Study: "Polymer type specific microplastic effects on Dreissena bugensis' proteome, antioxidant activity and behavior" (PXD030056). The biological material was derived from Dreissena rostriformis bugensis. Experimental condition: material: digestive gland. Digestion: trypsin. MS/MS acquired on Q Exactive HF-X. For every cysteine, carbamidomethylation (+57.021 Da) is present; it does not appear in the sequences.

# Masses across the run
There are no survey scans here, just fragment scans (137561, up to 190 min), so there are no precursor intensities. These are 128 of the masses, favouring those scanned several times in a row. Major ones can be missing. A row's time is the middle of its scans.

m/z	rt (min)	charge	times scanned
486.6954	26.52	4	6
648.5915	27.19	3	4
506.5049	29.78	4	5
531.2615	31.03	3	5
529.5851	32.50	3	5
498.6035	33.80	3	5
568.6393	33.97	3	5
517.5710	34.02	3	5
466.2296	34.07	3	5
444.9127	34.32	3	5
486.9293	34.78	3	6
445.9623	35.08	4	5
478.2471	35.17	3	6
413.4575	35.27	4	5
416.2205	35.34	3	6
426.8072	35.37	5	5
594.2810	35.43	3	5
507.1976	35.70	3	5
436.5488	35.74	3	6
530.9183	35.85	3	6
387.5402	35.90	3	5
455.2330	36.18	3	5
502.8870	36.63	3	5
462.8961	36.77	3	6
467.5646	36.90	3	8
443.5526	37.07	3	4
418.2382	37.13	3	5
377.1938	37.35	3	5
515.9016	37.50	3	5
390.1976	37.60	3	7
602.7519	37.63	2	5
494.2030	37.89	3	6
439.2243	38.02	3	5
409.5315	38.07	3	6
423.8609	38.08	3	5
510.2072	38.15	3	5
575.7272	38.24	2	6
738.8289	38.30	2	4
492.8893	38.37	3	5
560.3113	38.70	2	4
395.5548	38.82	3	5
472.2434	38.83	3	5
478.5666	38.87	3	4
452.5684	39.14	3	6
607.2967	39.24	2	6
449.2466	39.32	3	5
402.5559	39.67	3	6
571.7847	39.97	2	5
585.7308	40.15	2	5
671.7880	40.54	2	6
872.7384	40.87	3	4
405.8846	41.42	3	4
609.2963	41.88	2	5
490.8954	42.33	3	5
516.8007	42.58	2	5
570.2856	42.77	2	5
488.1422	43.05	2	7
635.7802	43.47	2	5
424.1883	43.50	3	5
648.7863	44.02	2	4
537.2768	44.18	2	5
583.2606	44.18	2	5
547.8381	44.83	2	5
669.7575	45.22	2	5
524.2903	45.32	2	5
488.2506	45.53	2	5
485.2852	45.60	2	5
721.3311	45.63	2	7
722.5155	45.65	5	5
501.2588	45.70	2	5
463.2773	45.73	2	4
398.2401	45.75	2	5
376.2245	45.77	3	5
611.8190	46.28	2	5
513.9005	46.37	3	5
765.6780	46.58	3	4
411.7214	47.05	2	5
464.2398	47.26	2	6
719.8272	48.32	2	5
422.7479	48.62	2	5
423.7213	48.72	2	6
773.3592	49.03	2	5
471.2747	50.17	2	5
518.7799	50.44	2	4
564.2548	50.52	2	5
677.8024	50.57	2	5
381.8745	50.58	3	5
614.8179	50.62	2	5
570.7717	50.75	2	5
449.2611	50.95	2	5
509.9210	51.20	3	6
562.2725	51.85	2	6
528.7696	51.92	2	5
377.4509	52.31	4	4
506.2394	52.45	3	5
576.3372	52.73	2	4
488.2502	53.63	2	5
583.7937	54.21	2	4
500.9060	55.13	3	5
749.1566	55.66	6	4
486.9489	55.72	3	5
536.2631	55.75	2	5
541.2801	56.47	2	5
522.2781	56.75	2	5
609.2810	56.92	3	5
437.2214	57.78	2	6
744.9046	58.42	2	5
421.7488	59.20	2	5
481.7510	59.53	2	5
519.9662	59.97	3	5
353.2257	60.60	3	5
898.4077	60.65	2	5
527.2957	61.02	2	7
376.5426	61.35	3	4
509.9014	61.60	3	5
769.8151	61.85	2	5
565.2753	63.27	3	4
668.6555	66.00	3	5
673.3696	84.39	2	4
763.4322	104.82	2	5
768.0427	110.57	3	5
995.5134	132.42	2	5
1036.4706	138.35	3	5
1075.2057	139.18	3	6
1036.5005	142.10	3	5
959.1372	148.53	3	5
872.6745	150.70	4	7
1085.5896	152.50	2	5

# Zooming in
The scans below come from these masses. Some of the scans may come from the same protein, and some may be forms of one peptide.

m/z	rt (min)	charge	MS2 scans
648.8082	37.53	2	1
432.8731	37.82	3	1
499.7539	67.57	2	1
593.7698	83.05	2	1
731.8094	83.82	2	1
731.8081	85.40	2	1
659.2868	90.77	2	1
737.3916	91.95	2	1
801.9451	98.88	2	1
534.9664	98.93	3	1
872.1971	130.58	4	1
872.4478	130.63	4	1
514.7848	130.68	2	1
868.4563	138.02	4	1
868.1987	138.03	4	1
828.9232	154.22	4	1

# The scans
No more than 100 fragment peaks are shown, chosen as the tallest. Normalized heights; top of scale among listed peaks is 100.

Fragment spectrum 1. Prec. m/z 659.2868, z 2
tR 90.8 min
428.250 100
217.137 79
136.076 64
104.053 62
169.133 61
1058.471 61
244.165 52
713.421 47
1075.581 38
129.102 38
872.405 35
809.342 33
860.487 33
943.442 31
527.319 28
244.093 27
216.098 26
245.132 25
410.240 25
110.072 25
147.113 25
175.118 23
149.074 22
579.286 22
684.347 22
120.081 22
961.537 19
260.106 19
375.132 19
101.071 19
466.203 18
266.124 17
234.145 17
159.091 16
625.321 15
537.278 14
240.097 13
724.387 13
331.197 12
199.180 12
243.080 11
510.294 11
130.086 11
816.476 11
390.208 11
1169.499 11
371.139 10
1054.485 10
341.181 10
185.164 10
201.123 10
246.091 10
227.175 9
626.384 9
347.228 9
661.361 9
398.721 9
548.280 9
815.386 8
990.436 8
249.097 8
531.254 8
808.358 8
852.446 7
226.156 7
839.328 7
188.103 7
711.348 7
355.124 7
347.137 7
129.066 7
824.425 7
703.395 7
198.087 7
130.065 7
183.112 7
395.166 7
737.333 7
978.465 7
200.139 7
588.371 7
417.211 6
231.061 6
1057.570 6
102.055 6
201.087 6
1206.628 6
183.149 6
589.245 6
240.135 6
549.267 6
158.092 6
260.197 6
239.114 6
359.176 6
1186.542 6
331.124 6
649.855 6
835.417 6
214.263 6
Peak labels:
101.071 → Imm-Q
104.053 → Imm-M
120.081 → Imm-F
158.092 → y1-NH3
175.118 → y1
243.080 → b2-NH3
244.093 → internal-DAG
260.106 → b2
347.137 → a3
375.132 → b3
390.208 → y3
537.278 → y4
684.347 → y5
815.386 → y6
872.405 → y7
943.442 → y8
1058.471 → y9
1169.499 → y10-NH3
1186.542 → y10
Best candidate: MQDAGMFFTNR
Probability correct: 0.99
From: CAP N-terminal domain-containing protein (DPMN_070863, A0A9D3Z251, Dreissena polymorpha)

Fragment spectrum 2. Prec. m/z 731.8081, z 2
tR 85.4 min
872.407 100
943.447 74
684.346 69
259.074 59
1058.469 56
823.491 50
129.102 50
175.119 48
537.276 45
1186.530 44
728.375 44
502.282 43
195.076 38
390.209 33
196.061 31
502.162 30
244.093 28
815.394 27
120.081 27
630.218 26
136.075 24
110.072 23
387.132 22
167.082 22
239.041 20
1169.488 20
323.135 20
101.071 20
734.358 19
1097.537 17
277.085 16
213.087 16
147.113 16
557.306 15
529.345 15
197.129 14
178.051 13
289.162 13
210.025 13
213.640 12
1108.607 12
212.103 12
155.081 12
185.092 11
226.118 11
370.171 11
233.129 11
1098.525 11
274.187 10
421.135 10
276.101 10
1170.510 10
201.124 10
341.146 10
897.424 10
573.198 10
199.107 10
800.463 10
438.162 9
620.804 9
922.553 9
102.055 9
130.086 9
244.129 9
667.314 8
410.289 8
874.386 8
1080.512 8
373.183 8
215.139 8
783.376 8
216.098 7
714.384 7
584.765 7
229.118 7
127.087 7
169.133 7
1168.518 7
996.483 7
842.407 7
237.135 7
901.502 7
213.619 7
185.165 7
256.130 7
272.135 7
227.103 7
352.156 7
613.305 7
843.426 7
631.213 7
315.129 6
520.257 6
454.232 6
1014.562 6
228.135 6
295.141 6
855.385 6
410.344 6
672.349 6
Compared with scan 1, this peptide measures about 145.04 Da heavier. Shared peaks include that scan's y1, y3, y4, y5, y7, y8, y9 and y10.
Peak labels:
101.071 → Imm-Q
102.055 → a1
120.081 → Imm-F
175.119 → y1
213.087 → b2-CH4SO
216.098 → internal-TN
244.093 → internal-QD
259.074 → b2-H2O
272.135 → y2-NH3
276.101 → internal-M(ox)Q
277.085 → b2
289.162 → y2
295.141 → internal-FF
315.129 → internal-QDA
341.146 → b3-CH4SO
373.183 → y3-NH3
387.132 → b3-H2O
390.209 → y3
502.162 → b4-H2O
537.276 → y4
573.198 → b5-H2O
584.765 → y10-H2O++
630.218 → b6-H2O
667.314 → y5-NH3
684.346 → y5
855.385 → y7-NH3
872.407 → y7
943.447 → y8
1058.469 → y9
1168.518 → y10-H2O
1186.530 → y10
Best candidate: EM(ox)QDAGMFFTNR
Probability correct: 0.99
From: CAP N-terminal domain-containing protein (DPMN_070863, A0A9D3Z251, Dreissena polymorpha)

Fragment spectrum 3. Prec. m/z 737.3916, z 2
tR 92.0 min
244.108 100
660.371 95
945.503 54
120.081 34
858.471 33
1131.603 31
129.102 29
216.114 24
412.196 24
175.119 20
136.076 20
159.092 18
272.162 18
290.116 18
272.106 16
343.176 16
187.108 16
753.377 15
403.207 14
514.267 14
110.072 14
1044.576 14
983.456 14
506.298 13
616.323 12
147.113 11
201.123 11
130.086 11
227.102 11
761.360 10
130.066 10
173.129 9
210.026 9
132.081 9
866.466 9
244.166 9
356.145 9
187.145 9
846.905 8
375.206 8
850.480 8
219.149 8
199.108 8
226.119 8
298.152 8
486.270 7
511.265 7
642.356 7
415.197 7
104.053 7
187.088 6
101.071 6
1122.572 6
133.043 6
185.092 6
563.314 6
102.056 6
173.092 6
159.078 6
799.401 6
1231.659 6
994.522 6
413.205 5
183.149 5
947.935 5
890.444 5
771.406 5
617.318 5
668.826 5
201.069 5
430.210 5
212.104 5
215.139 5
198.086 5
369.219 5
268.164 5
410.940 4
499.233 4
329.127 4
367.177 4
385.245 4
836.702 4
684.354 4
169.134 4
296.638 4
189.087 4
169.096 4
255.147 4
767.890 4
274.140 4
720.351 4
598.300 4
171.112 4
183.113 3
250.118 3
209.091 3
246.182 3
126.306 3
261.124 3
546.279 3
Peak labels:
129.102 → y1-H2O
130.086 → y1-NH3
136.076 → Imm-Y
147.113 → y1
159.092 → Imm-W
169.096 → internal-VS-H2O
171.112 → internal-PT-CO
185.092 → internal-SP
187.108 → internal-VS
199.108 → internal-PT
216.114 → a2
244.108 → b2
246.182 → y2
261.124 → internal-PY
274.140 → internal-SVS
343.176 → b3
412.196 → b4-H2O
415.197 → internal-PGPY
430.210 → b4
506.298 → y4
511.265 → b5-H2O
514.267 → internal-PGPYV
563.314 → y5
598.300 → b6-H2O
660.371 → y6
858.471 → y8
945.503 → y9
1044.576 → y10
1131.603 → y11
Best candidate: GWVSVSPTPGPYVK
Probability correct: 0.99
From: CAP N-terminal domain-containing protein (DPMN_070863, A0A9D3Z251, Dreissena polymorpha)

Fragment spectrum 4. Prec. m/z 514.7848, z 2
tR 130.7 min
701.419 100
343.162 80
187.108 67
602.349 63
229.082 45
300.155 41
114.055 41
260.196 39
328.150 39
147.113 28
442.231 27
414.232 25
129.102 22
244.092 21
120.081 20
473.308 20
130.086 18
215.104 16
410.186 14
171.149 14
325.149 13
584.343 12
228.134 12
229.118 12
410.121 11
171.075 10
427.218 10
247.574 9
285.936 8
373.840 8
Peak labels:
114.055 → b1
129.102 → y1-H2O
130.086 → y1-NH3
147.113 → y1
187.108 → internal-DV-CO
215.104 → internal-DV
229.082 → b2
229.118 → internal-VE
244.092 → internal-EN
260.196 → y2
300.155 → a3
325.149 → internal-VEN-H2O
328.150 → b3
343.162 → internal-VEN
427.218 → b4
442.231 → internal-VVEN
473.308 → y4
584.343 → y5-H2O
602.349 → y5
701.419 → y6
Best candidate: (ac)-ADVVENVLK
Probability correct: 0.99
From: Uncharacterized protein (DPMN_034390, A0A9D4MA29, Dreissena polymorpha)

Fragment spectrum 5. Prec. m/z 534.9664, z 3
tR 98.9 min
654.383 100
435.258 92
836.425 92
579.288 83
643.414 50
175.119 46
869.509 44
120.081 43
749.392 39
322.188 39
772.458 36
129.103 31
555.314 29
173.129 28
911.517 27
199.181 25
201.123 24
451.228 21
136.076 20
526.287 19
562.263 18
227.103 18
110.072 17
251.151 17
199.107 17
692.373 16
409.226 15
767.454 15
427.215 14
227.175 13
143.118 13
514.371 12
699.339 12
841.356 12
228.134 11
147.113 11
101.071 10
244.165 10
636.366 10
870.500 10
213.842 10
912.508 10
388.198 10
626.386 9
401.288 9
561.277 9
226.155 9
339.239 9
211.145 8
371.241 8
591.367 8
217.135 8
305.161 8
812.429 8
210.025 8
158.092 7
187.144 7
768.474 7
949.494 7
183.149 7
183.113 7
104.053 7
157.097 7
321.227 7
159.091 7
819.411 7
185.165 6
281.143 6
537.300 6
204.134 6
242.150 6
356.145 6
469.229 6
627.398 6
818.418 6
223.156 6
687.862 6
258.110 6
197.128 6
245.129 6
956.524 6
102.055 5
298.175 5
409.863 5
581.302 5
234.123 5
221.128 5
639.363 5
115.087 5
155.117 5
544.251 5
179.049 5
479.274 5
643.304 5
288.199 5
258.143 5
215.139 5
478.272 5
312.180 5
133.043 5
Peak labels:
101.071 → Imm-Q
102.055 → Imm-E
120.081 → Imm-F
158.092 → y1-NH3
173.129 → internal-LS-CO
175.119 → y1
183.113 → internal-LS-H2O
183.149 → internal-PL-CO
201.123 → internal-LS
211.145 → internal-PL
226.155 → b2
242.150 → internal-IQ
258.110 → internal-QE
258.143 → internal-ISG
281.143 → y4-H2O++
298.175 → internal-PLS
305.161 → y2-NH3
321.227 → b3-H2O
322.188 → y2
339.239 → b3
427.215 → internal-PLSE
451.228 → y3
526.287 → internal-PLSEV
537.300 → b5-H2O
555.314 → b5
561.277 → y4-H2O
562.263 → y4-NH3
579.288 → y4
626.386 → a6
636.366 → b6-H2O
654.383 → b6
692.373 → y5
749.392 → y6
818.418 → y7-H2O
836.425 → y7
911.517 → b9
Best candidate: KPLSEVISGIQEFR
Probability correct: 0.99
From: CAP N-terminal domain-containing protein (DPMN_070863, A0A9D3Z251, Dreissena polymorpha)

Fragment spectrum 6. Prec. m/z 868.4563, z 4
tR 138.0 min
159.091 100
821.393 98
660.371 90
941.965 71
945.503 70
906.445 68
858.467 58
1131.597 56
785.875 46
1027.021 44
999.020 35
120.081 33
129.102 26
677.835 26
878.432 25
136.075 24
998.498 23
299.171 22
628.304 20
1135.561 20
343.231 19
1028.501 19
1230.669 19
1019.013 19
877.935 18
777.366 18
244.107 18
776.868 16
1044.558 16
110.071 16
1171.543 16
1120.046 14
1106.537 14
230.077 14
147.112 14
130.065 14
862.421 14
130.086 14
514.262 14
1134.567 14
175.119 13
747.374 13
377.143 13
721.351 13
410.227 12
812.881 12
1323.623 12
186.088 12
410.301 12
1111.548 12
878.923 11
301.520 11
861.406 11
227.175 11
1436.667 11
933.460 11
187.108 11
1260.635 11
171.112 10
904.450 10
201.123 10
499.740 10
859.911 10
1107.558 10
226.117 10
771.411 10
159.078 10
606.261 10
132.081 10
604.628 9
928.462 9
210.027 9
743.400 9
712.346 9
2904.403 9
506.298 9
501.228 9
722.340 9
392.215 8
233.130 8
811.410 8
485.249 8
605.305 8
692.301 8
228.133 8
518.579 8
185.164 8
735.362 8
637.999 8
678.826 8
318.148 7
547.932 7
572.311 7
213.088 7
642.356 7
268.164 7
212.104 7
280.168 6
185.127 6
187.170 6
Peak labels:
110.071 → Imm-H
120.081 → Imm-F
129.102 → y1-H2O
130.086 → y1-NH3
136.075 → Imm-Y
147.112 → y1
159.091 → Imm-W
171.112 → internal-IG
185.127 → internal-AI
187.108 → internal-VS
201.123 → internal-LS
244.107 → internal-GW
299.171 → internal-GALG
392.215 → y3-NH3
499.740 → b8++
506.298 → y4
514.262 → internal-PGPYV
547.932 → b15+++
604.628 → b17+++
628.304 → b11++
660.371 → y6
677.835 → b12++
712.346 → b13-H2O++
721.351 → b13++
743.400 → y7-H2O
747.374 → b6
776.868 → b14-H2O++
777.366 → b14-NH3++
785.875 → b14++
812.881 → b15-NH3++
821.393 → b15++
858.467 → y8
861.406 → b7
877.935 → b16++
878.432 → b16++ M+1
906.445 → b17++
928.462 → y9-NH3
933.460 → b18-NH3++
941.965 → b18++
945.503 → y9
998.498 → b19++
1027.021 → b20++
1044.558 → y10
1111.548 → b9
1120.046 → b21++
1131.597 → y11
1230.669 → y12
Best candidate: RQSPMFNHLSGVSEAIGALGWVSVSPTPGPYVK selected as M+2
Probability correct: 0.90
From: CAP N-terminal domain-containing protein (DPMN_070863, A0A9D3Z251, Dreissena polymorpha)

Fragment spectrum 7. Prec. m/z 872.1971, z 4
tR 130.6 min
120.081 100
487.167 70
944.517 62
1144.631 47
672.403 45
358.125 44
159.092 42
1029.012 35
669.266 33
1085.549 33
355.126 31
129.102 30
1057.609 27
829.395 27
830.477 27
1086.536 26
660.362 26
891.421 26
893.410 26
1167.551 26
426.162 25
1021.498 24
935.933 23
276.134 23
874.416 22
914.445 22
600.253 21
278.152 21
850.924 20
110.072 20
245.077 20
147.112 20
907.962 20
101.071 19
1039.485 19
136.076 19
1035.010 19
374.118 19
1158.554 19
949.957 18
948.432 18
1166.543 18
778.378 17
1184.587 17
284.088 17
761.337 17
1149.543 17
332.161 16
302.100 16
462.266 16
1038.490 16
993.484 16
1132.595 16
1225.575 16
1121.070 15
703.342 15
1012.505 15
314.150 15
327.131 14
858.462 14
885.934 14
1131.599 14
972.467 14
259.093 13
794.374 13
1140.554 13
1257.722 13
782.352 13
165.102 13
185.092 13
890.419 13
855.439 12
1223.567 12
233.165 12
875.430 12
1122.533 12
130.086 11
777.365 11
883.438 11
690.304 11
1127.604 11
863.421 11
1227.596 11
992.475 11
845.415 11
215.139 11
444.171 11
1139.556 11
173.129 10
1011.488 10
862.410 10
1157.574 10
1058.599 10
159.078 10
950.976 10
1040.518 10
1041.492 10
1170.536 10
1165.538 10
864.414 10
Peak labels:
101.071 → Imm-Q
110.072 → Imm-H
120.081 → Imm-F
129.102 → y1-H2O
130.086 → y1-NH3
136.076 → Imm-Y
147.112 → y1
159.092 → Imm-W
660.362 → y6
829.395 → b15++
858.462 → y8
885.934 → b16++
914.445 → b17++
949.957 → b18++
1035.010 → b20++
1127.604 → y23-NH3++
1131.599 → y11
1132.595 → y11 M+1
Best candidate: RQSPM(ox)FNHLSGVSEAIGALGWVSVSPTPGPYVK selected as M+1
Probability correct: 0.60
Other candidates: RQSP(ox)MFNHLSGVSEAIGALGWVSVSPTPGPYVK selected as M+1 (prob. 0.05); RQSPMFNH(ox)LSGVSEAIGALGWVSVSPTPGPYVK selected as M+1 (prob. 0.05); something else (prob. 0.30)
From: CAP N-terminal domain-containing protein (DPMN_070863, A0A9D3Z251, Dreissena polymorpha), if the peptide is right

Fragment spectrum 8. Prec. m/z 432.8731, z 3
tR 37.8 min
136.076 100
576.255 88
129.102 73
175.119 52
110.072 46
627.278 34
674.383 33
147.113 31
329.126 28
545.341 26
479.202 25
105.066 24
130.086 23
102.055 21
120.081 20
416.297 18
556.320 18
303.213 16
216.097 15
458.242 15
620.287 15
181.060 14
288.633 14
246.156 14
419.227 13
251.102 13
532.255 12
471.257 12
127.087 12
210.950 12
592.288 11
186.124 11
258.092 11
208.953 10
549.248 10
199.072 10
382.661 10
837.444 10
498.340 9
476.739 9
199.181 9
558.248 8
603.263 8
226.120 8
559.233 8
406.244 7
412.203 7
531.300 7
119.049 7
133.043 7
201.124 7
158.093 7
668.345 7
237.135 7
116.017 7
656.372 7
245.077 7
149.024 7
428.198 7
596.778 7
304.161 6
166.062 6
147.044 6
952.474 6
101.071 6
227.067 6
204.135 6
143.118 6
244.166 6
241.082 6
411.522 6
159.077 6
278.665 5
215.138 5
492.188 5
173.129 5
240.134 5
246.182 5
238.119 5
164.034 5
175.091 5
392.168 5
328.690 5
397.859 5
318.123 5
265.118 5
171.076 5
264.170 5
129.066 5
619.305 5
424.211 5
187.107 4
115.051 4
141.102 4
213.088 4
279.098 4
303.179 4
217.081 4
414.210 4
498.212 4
Peak labels:
101.071 → Imm-Q
102.055 → Imm-E
136.076 → Imm-Y
158.093 → y1-NH3
175.119 → y1
199.072 → b2-NH3
216.097 → b2
264.170 → y4-H2O++
303.213 → y2
328.690 → y5-H2O++
416.297 → y3
419.227 → y6++
476.739 → y7++
532.255 → y8-H2O++
545.341 → y4
596.778 → y9-NH3++
656.372 → y5-H2O
674.383 → y5
837.444 → y6
952.474 → y7
Best candidate: SQEDYEEIKR
Probability correct: 0.99
From: CASP C-terminal domain-containing protein (DPMN_008566, A0A9D4MVI3, Dreissena polymorpha)

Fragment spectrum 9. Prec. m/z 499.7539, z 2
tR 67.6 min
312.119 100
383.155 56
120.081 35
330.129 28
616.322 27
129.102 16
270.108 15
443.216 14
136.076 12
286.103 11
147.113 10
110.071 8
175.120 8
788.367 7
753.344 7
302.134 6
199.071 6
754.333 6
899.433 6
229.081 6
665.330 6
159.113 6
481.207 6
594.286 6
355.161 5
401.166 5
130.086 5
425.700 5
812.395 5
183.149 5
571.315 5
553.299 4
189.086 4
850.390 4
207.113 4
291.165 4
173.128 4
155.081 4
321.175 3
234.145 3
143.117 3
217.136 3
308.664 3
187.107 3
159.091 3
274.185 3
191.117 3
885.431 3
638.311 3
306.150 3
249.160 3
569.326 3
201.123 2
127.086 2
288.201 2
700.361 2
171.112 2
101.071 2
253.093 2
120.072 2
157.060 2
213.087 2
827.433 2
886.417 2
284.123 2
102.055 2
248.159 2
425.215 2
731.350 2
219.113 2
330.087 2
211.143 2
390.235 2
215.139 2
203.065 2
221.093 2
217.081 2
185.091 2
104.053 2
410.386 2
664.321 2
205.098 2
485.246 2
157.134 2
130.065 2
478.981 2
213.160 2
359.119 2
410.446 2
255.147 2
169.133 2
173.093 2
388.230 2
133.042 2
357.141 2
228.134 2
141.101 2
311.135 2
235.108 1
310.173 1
Peak labels:
120.081 → Imm-F
129.102 → y1-H2O
130.086 → y1-NH3
133.042 → Imm-C(cam)
147.113 → y1
159.113 → a2
187.107 → b2
234.145 → y2
321.175 → y3
481.207 → y4
594.286 → y5
665.330 → y6
812.395 → y7
899.433 → y8
Best candidate: VSFALCSSK
Probability correct: 0.99
From: BTB domain-containing protein (DPMN_179128, A0A9D4IKH7, Dreissena polymorpha)

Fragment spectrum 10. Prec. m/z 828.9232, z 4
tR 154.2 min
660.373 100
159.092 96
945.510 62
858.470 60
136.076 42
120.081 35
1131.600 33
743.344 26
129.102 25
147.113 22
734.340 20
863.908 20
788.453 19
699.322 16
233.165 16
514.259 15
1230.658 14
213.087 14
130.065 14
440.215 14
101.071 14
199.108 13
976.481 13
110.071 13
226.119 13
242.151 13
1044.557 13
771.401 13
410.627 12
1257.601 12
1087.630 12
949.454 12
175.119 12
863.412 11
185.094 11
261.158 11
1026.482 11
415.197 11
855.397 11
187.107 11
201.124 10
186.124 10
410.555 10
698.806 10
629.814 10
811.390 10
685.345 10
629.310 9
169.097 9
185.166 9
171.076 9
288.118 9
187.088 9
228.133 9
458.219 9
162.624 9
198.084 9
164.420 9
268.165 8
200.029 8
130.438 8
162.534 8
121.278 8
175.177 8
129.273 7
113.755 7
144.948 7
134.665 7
Against scan 3, the neutral mass is about 1838.90 Da heavier. Shared peaks include scan 3's y1, y6, y8, y9, y10 and y11.
Peak labels:
101.071 → a1
110.071 → Imm-H
120.081 → Imm-F
129.102 → y1-H2O
136.076 → Imm-Y
147.113 → y1
159.092 → Imm-W
169.097 → internal-VS-H2O
185.094 → internal-SP
187.107 → internal-VS
198.084 → b2-H2O
199.108 → internal-PT
201.124 → internal-LS
242.151 → internal-AIG
288.118 → internal-SEA
415.197 → internal-PGPY
660.373 → y6
698.806 → b13-H2O++
699.322 → b13-NH3++
734.340 → b14-H2O++
743.344 → b14++
855.397 → b17-NH3++
858.470 → y8
863.908 → b17++
945.510 → y9
1044.557 → y10
1131.600 → y11
1230.658 → y12
Best candidate: QSPMFNHLSGVSEAIGALGWVSVSPTPGPYVK
Probability correct: 0.90
From: CAP N-terminal domain-containing protein (DPMN_070863, A0A9D3Z251, Dreissena polymorpha)

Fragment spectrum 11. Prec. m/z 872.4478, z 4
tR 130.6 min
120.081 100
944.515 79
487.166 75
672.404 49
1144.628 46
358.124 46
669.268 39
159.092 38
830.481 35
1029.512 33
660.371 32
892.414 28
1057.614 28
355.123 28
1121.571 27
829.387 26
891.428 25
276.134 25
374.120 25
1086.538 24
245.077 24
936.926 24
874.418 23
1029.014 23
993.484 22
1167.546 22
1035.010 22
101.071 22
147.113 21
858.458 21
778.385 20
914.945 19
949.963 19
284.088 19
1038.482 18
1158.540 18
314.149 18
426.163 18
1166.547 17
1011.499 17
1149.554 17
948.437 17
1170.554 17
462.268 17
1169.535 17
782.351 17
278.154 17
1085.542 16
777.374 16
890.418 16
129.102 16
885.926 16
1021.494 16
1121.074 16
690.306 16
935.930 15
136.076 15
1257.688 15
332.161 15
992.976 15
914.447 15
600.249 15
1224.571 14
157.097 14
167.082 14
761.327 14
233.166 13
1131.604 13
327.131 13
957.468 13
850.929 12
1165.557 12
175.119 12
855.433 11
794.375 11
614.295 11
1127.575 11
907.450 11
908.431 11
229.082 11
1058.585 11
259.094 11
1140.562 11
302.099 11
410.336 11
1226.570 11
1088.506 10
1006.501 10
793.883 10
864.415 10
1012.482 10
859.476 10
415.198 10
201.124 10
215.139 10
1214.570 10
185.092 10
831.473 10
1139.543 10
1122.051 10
Peak labels:
101.071 → Imm-Q
120.081 → Imm-F
129.102 → y1-H2O
136.076 → Imm-Y
147.113 → y1
159.092 → Imm-W
660.371 → y6
793.883 → b14++
829.387 → b15++
858.458 → y8
885.926 → b16++
914.447 → b17++
914.945 → b17++ M+1
949.963 → b18++
1006.501 → b19++
1035.010 → b20++
1127.575 → y23-NH3++
1131.604 → y11
1214.570 → b10
Best candidate: RQSPM(ox)FNHLSGVSEAIGALGWVSVSPTPGPYVK selected as M+2
Probability correct: 0.75
Other candidates: RQSP(ox)MFNHLSGVSEAIGALGWVSVSPTPGPYVK selected as M+2 (prob. 0.05); RQSPMFNH(ox)LSGVSEAIGALGWVSVSPTPGPYVK selected as M+2 (prob. 0.05)
From: CAP N-terminal domain-containing protein (DPMN_070863, A0A9D3Z251, Dreissena polymorpha)

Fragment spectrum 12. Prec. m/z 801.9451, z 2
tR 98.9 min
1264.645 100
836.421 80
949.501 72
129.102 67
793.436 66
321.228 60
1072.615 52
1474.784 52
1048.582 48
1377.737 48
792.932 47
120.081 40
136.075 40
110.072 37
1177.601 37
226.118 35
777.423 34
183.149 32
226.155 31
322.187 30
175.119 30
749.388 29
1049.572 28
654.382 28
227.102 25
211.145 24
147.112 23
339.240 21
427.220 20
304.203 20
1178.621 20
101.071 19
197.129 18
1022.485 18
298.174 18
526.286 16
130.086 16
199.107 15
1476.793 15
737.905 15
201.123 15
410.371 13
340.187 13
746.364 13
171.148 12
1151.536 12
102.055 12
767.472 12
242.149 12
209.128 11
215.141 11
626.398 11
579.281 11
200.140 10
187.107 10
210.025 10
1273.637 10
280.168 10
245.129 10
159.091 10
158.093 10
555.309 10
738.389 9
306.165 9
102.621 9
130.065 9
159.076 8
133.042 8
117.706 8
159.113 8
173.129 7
Same neutral mass as scan 5, at another charge and at about the same time. Shared peaks include scan 5's b3, b5, b6, y1, y2, y4, y6 and y7.
Peak labels:
101.071 → Imm-Q
102.055 → Imm-E
120.081 → Imm-F
158.093 → y1-NH3
173.129 → internal-LS-CO
175.119 → y1
183.149 → internal-PL-CO
201.123 → internal-LS
209.128 → b2-NH3
211.145 → internal-PL
226.155 → b2
242.149 → internal-IQ
280.168 → internal-PLS-H2O
298.174 → internal-PLS
321.228 → b3-H2O
322.187 → y2
339.240 → b3
427.220 → internal-PLSE
526.286 → internal-PLSEV
555.309 → b5
579.281 → y4
654.382 → b6
737.905 → y13++
749.388 → y6
767.472 → b7
792.932 → precursor-H2O++
793.436 → precursor-NH3++
836.421 → y7
949.501 → y8
1048.582 → y9
1177.601 → y10
1264.645 → y11
1377.737 → y12
1474.784 → y13
Best candidate: KPLSEVISGIQEFR
Probability correct: 0.99
From: CAP N-terminal domain-containing protein (DPMN_070863, A0A9D3Z251, Dreissena polymorpha)

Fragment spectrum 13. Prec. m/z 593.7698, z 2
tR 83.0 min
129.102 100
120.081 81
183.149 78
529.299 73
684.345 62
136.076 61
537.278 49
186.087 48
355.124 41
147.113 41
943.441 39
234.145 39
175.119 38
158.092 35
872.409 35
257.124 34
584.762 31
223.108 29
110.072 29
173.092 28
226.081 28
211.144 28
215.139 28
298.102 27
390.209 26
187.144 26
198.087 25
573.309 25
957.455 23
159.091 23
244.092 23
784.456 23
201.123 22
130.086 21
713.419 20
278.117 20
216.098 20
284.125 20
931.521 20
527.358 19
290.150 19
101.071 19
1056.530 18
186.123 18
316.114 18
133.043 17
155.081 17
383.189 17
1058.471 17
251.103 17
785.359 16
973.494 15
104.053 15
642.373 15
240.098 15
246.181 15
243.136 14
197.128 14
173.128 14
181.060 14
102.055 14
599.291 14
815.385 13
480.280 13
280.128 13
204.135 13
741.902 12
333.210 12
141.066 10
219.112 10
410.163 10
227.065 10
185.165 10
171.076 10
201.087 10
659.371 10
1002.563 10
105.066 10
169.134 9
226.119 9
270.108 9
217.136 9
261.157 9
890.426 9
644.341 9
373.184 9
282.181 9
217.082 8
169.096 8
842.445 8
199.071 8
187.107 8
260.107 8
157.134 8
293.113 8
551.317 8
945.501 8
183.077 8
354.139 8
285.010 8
Relative to scan 1, this peptide measures about 131.03 Da lighter. Shared peaks include scan 1's y1, y3, y4, y5, y6, y7, y8 and y9. Shifted by that mass: that scan's b3 to 244.092 (b2 here).
Peak labels:
101.071 → a1
104.053 → Imm-M
120.081 → Imm-F
158.092 → y1-NH3
175.119 → y1
216.098 → a2
226.081 → b2-H2O
227.065 → b2-NH3
244.092 → b2
260.107 → internal-AGM
298.102 → b3-NH3
354.139 → b4-H2O
355.124 → b4-NH3
373.184 → y3-NH3
390.209 → y3
537.278 → y4
584.762 → precursor-H2O++
684.345 → y5
815.385 → y6
872.409 → y7
943.441 → y8
1058.471 → y9
Best candidate: QDAGMFFTNR
Probability correct: 0.99
From: CAP N-terminal domain-containing protein (DPMN_070863, A0A9D3Z251, Dreissena polymorpha)

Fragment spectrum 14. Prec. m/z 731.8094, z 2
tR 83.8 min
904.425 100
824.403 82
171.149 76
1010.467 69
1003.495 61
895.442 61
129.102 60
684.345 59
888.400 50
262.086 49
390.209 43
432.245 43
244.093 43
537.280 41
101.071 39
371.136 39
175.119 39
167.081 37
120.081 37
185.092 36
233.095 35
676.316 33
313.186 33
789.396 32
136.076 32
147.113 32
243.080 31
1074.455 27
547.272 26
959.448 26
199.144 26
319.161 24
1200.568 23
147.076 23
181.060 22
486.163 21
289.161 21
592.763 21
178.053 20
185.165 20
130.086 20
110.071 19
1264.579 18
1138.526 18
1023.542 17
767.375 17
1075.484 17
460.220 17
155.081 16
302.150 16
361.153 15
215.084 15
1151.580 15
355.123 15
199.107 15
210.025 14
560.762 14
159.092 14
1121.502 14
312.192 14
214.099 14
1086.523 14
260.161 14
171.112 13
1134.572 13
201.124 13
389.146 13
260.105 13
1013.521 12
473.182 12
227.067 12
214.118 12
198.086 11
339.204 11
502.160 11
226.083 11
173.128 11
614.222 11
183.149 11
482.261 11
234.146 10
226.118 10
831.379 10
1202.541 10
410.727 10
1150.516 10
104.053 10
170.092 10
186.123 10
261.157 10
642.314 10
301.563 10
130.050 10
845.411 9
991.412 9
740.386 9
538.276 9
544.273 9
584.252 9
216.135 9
Same precursor as scan 2, but 2 min earlier. A modification may sit on another residue here, which would move the fragments between the two sites. The peaks in common include that scan's y1, y2, y3, y4 and y5.
Peak labels:
101.071 → Imm-Q
104.053 → Imm-M
120.081 → Imm-F
175.119 → y1
233.095 → a2
243.080 → b2-H2O
244.093 → internal-DAG
289.161 → y2
361.153 → a3
371.136 → b3-H2O
389.146 → b3
390.209 → y3
486.163 → b4-H2O
537.280 → y4
592.763 → y10-H2O++
614.222 → b6-H2O
684.345 → y5
824.403 → y7-CH4SO
831.379 → y6
888.400 → y7
895.442 → y8-CH4SO
959.448 → y8
1010.467 → y9-CH4SO
1074.455 → y9
1138.526 → y10-CH4SO
1202.541 → y10
Best candidate: EMQDAGM(ox)FFTNR
Probability correct: 0.99
From: CAP N-terminal domain-containing protein (DPMN_070863, A0A9D3Z251, Dreissena polymorpha)
Likely interfering peptide: VVNM(ox)VDIEDLGDK, 2+, precursor 731.86. Ions: y1 147.113, b2 199.144, b3 313.186, y3 319.161, y4 432.245, b4 460.220, y5 547.272, y6 676.316, y7 789.396, y8 904.425, y9 1003.495

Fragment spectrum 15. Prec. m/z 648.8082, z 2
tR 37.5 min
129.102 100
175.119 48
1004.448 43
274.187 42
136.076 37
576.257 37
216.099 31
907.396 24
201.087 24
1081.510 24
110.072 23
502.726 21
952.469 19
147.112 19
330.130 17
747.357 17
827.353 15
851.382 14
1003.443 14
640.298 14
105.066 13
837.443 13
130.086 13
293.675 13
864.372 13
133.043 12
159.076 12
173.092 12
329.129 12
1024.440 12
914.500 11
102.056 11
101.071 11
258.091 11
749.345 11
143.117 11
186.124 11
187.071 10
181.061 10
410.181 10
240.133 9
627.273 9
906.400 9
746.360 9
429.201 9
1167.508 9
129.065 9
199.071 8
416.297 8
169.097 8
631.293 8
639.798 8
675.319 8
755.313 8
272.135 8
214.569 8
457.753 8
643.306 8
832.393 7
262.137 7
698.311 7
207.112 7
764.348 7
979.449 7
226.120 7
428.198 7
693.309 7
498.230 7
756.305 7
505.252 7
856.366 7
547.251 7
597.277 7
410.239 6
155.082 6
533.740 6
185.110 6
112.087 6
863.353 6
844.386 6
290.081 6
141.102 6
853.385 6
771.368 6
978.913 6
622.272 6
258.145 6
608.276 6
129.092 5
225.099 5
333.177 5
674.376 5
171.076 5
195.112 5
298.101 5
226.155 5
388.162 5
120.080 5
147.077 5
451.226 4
The same neutral mass as scan 8, at another charge and at about the same time. Recurring here: that scan's b2, y1, y3, y5, y6 and y7.
Peak labels:
101.071 → Imm-Q
102.056 → Imm-E
112.087 → Imm-R-NH3
136.076 → Imm-Y
175.119 → y1
199.071 → b2-NH3
216.099 → b2
416.297 → y3
639.798 → precursor-H2O++
640.298 → precursor-NH3++
674.376 → y5
837.443 → y6
952.469 → y7
1081.510 → y8
Best candidate: SQEDYEEIKR
Probability correct: 0.99
From: CASP C-terminal domain-containing protein (DPMN_008566, A0A9D4MVI3, Dreissena polymorpha)

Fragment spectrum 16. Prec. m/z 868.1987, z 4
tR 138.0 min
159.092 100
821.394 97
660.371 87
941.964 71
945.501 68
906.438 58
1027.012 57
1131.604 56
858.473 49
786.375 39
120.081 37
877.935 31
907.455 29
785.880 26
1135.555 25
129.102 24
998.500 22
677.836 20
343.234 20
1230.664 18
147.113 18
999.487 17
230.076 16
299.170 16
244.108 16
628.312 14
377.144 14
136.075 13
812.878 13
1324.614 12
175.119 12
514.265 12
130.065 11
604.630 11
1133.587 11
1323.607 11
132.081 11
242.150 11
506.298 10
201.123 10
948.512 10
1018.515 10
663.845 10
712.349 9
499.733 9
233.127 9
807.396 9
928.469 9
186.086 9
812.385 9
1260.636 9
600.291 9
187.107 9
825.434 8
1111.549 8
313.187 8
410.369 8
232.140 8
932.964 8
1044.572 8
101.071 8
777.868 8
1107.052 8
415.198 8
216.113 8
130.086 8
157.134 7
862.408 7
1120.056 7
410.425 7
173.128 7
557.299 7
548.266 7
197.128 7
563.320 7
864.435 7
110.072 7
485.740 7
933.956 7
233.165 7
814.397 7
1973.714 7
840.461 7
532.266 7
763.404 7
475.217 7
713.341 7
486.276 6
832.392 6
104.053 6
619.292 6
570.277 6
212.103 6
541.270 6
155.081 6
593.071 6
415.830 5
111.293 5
Peak labels:
101.071 → Imm-Q
104.053 → Imm-M
110.072 → Imm-H
120.081 → Imm-F
129.102 → y1-H2O
130.086 → y1-NH3
136.075 → Imm-Y
147.113 → y1
155.081 → internal-PG
159.092 → Imm-W
173.128 → internal-LS-CO
187.107 → internal-VS
201.123 → internal-LS
216.113 → internal-GW-CO
242.150 → internal-AIG
244.108 → internal-GW
299.170 → internal-GALG
313.187 → internal-AIGA
415.198 → internal-PGPY
499.733 → b8++
506.298 → y4
514.265 → internal-PGPYV
557.299 → y11-H2O++
563.320 → y5
600.291 → b5
604.630 → b17+++
619.292 → b11-H2O++
628.312 → b11++
660.371 → y6
677.836 → b12++
712.349 → b13-H2O++
785.880 → b14++
786.375 → b14++ M+1
812.385 → b15-H2O++
812.878 → b15-NH3++
821.394 → b15++
840.461 → y8-H2O
858.473 → y8
877.935 → b16++
906.438 → b17++
928.469 → y9-NH3
932.964 → b18-H2O++
941.964 → b18++
945.501 → y9
998.500 → b19++
1018.515 → b20-NH3++
1027.012 → b20++
1044.572 → y10
1111.549 → b9
1120.056 → b21++
1131.604 → y11
1230.664 → y12
Best candidate: RQSPMFNHLSGVSEAIGALGWVSVSPTPGPYVK selected as M+1
Probability correct: 0.98
From: CAP N-terminal domain-containing protein (DPMN_070863, A0A9D3Z251, Dreissena polymorpha)

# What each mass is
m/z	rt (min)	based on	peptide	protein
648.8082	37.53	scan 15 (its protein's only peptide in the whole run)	SQEDYEEIKR	CASP C-terminal domain-containing protein (A0A9D4MVI3) (rests on one peptide)
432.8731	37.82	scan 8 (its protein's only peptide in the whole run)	SQEDYEEIKR	CASP C-terminal domain-containing protein (A0A9D4MVI3) (rests on one peptide)
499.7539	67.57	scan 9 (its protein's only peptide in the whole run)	VSFALCSSK	BTB domain-containing protein (A0A9D4IKH7) (rests on one peptide)
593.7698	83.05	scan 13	QDAGMFFTNR	CAP N-terminal domain-containing protein (A0A9D3Z251)
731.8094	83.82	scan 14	EMQDAGM(ox)FFTNR	CAP N-terminal domain-containing protein (A0A9D3Z251)
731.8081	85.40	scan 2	EM(ox)QDAGMFFTNR	CAP N-terminal domain-containing protein (A0A9D3Z251)
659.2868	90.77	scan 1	MQDAGMFFTNR	CAP N-terminal domain-containing protein (A0A9D3Z251)
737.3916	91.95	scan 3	GWVSVSPTPGPYVK	CAP N-terminal domain-containing protein (A0A9D3Z251)
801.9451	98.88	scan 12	KPLSEVISGIQEFR	CAP N-terminal domain-containing protein (A0A9D3Z251)
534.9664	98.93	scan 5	KPLSEVISGIQEFR	CAP N-terminal domain-containing protein (A0A9D3Z251)
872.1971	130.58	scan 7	RQSPM(ox)FNHLSGVSEAIGALGWVSVSPTPGPYVK selected as M+1 (uncertain)	CAP N-terminal domain-containing protein (A0A9D3Z251), if the peptide is right
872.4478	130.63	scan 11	RQSPM(ox)FNHLSGVSEAIGALGWVSVSPTPGPYVK selected as M+2 (site uncertain)	CAP N-terminal domain-containing protein (A0A9D3Z251)
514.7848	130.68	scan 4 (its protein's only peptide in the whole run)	(ac)-ADVVENVLK	Uncharacterized protein (A0A9D4MA29) (rests on one peptide)
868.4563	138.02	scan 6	RQSPMFNHLSGVSEAIGALGWVSVSPTPGPYVK selected as M+2	CAP N-terminal domain-containing protein (A0A9D3Z251)
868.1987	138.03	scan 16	RQSPMFNHLSGVSEAIGALGWVSVSPTPGPYVK selected as M+1	CAP N-terminal domain-containing protein (A0A9D3Z251)
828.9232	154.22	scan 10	QSPMFNHLSGVSEAIGALGWVSVSPTPGPYVK	CAP N-terminal domain-containing protein (A0A9D3Z251)

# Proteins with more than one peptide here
- Scans 1, 2, 3, 5, 6, 10, 11, 12, 13, 14 and 16: 7 peptides of CAP N-terminal domain-containing protein (DPMN_070863, A0A9D3Z251, Dreissena polymorpha). These scans cover residues 272-285 and 289-333 of its 519 residues. Scan 7 may belong here too.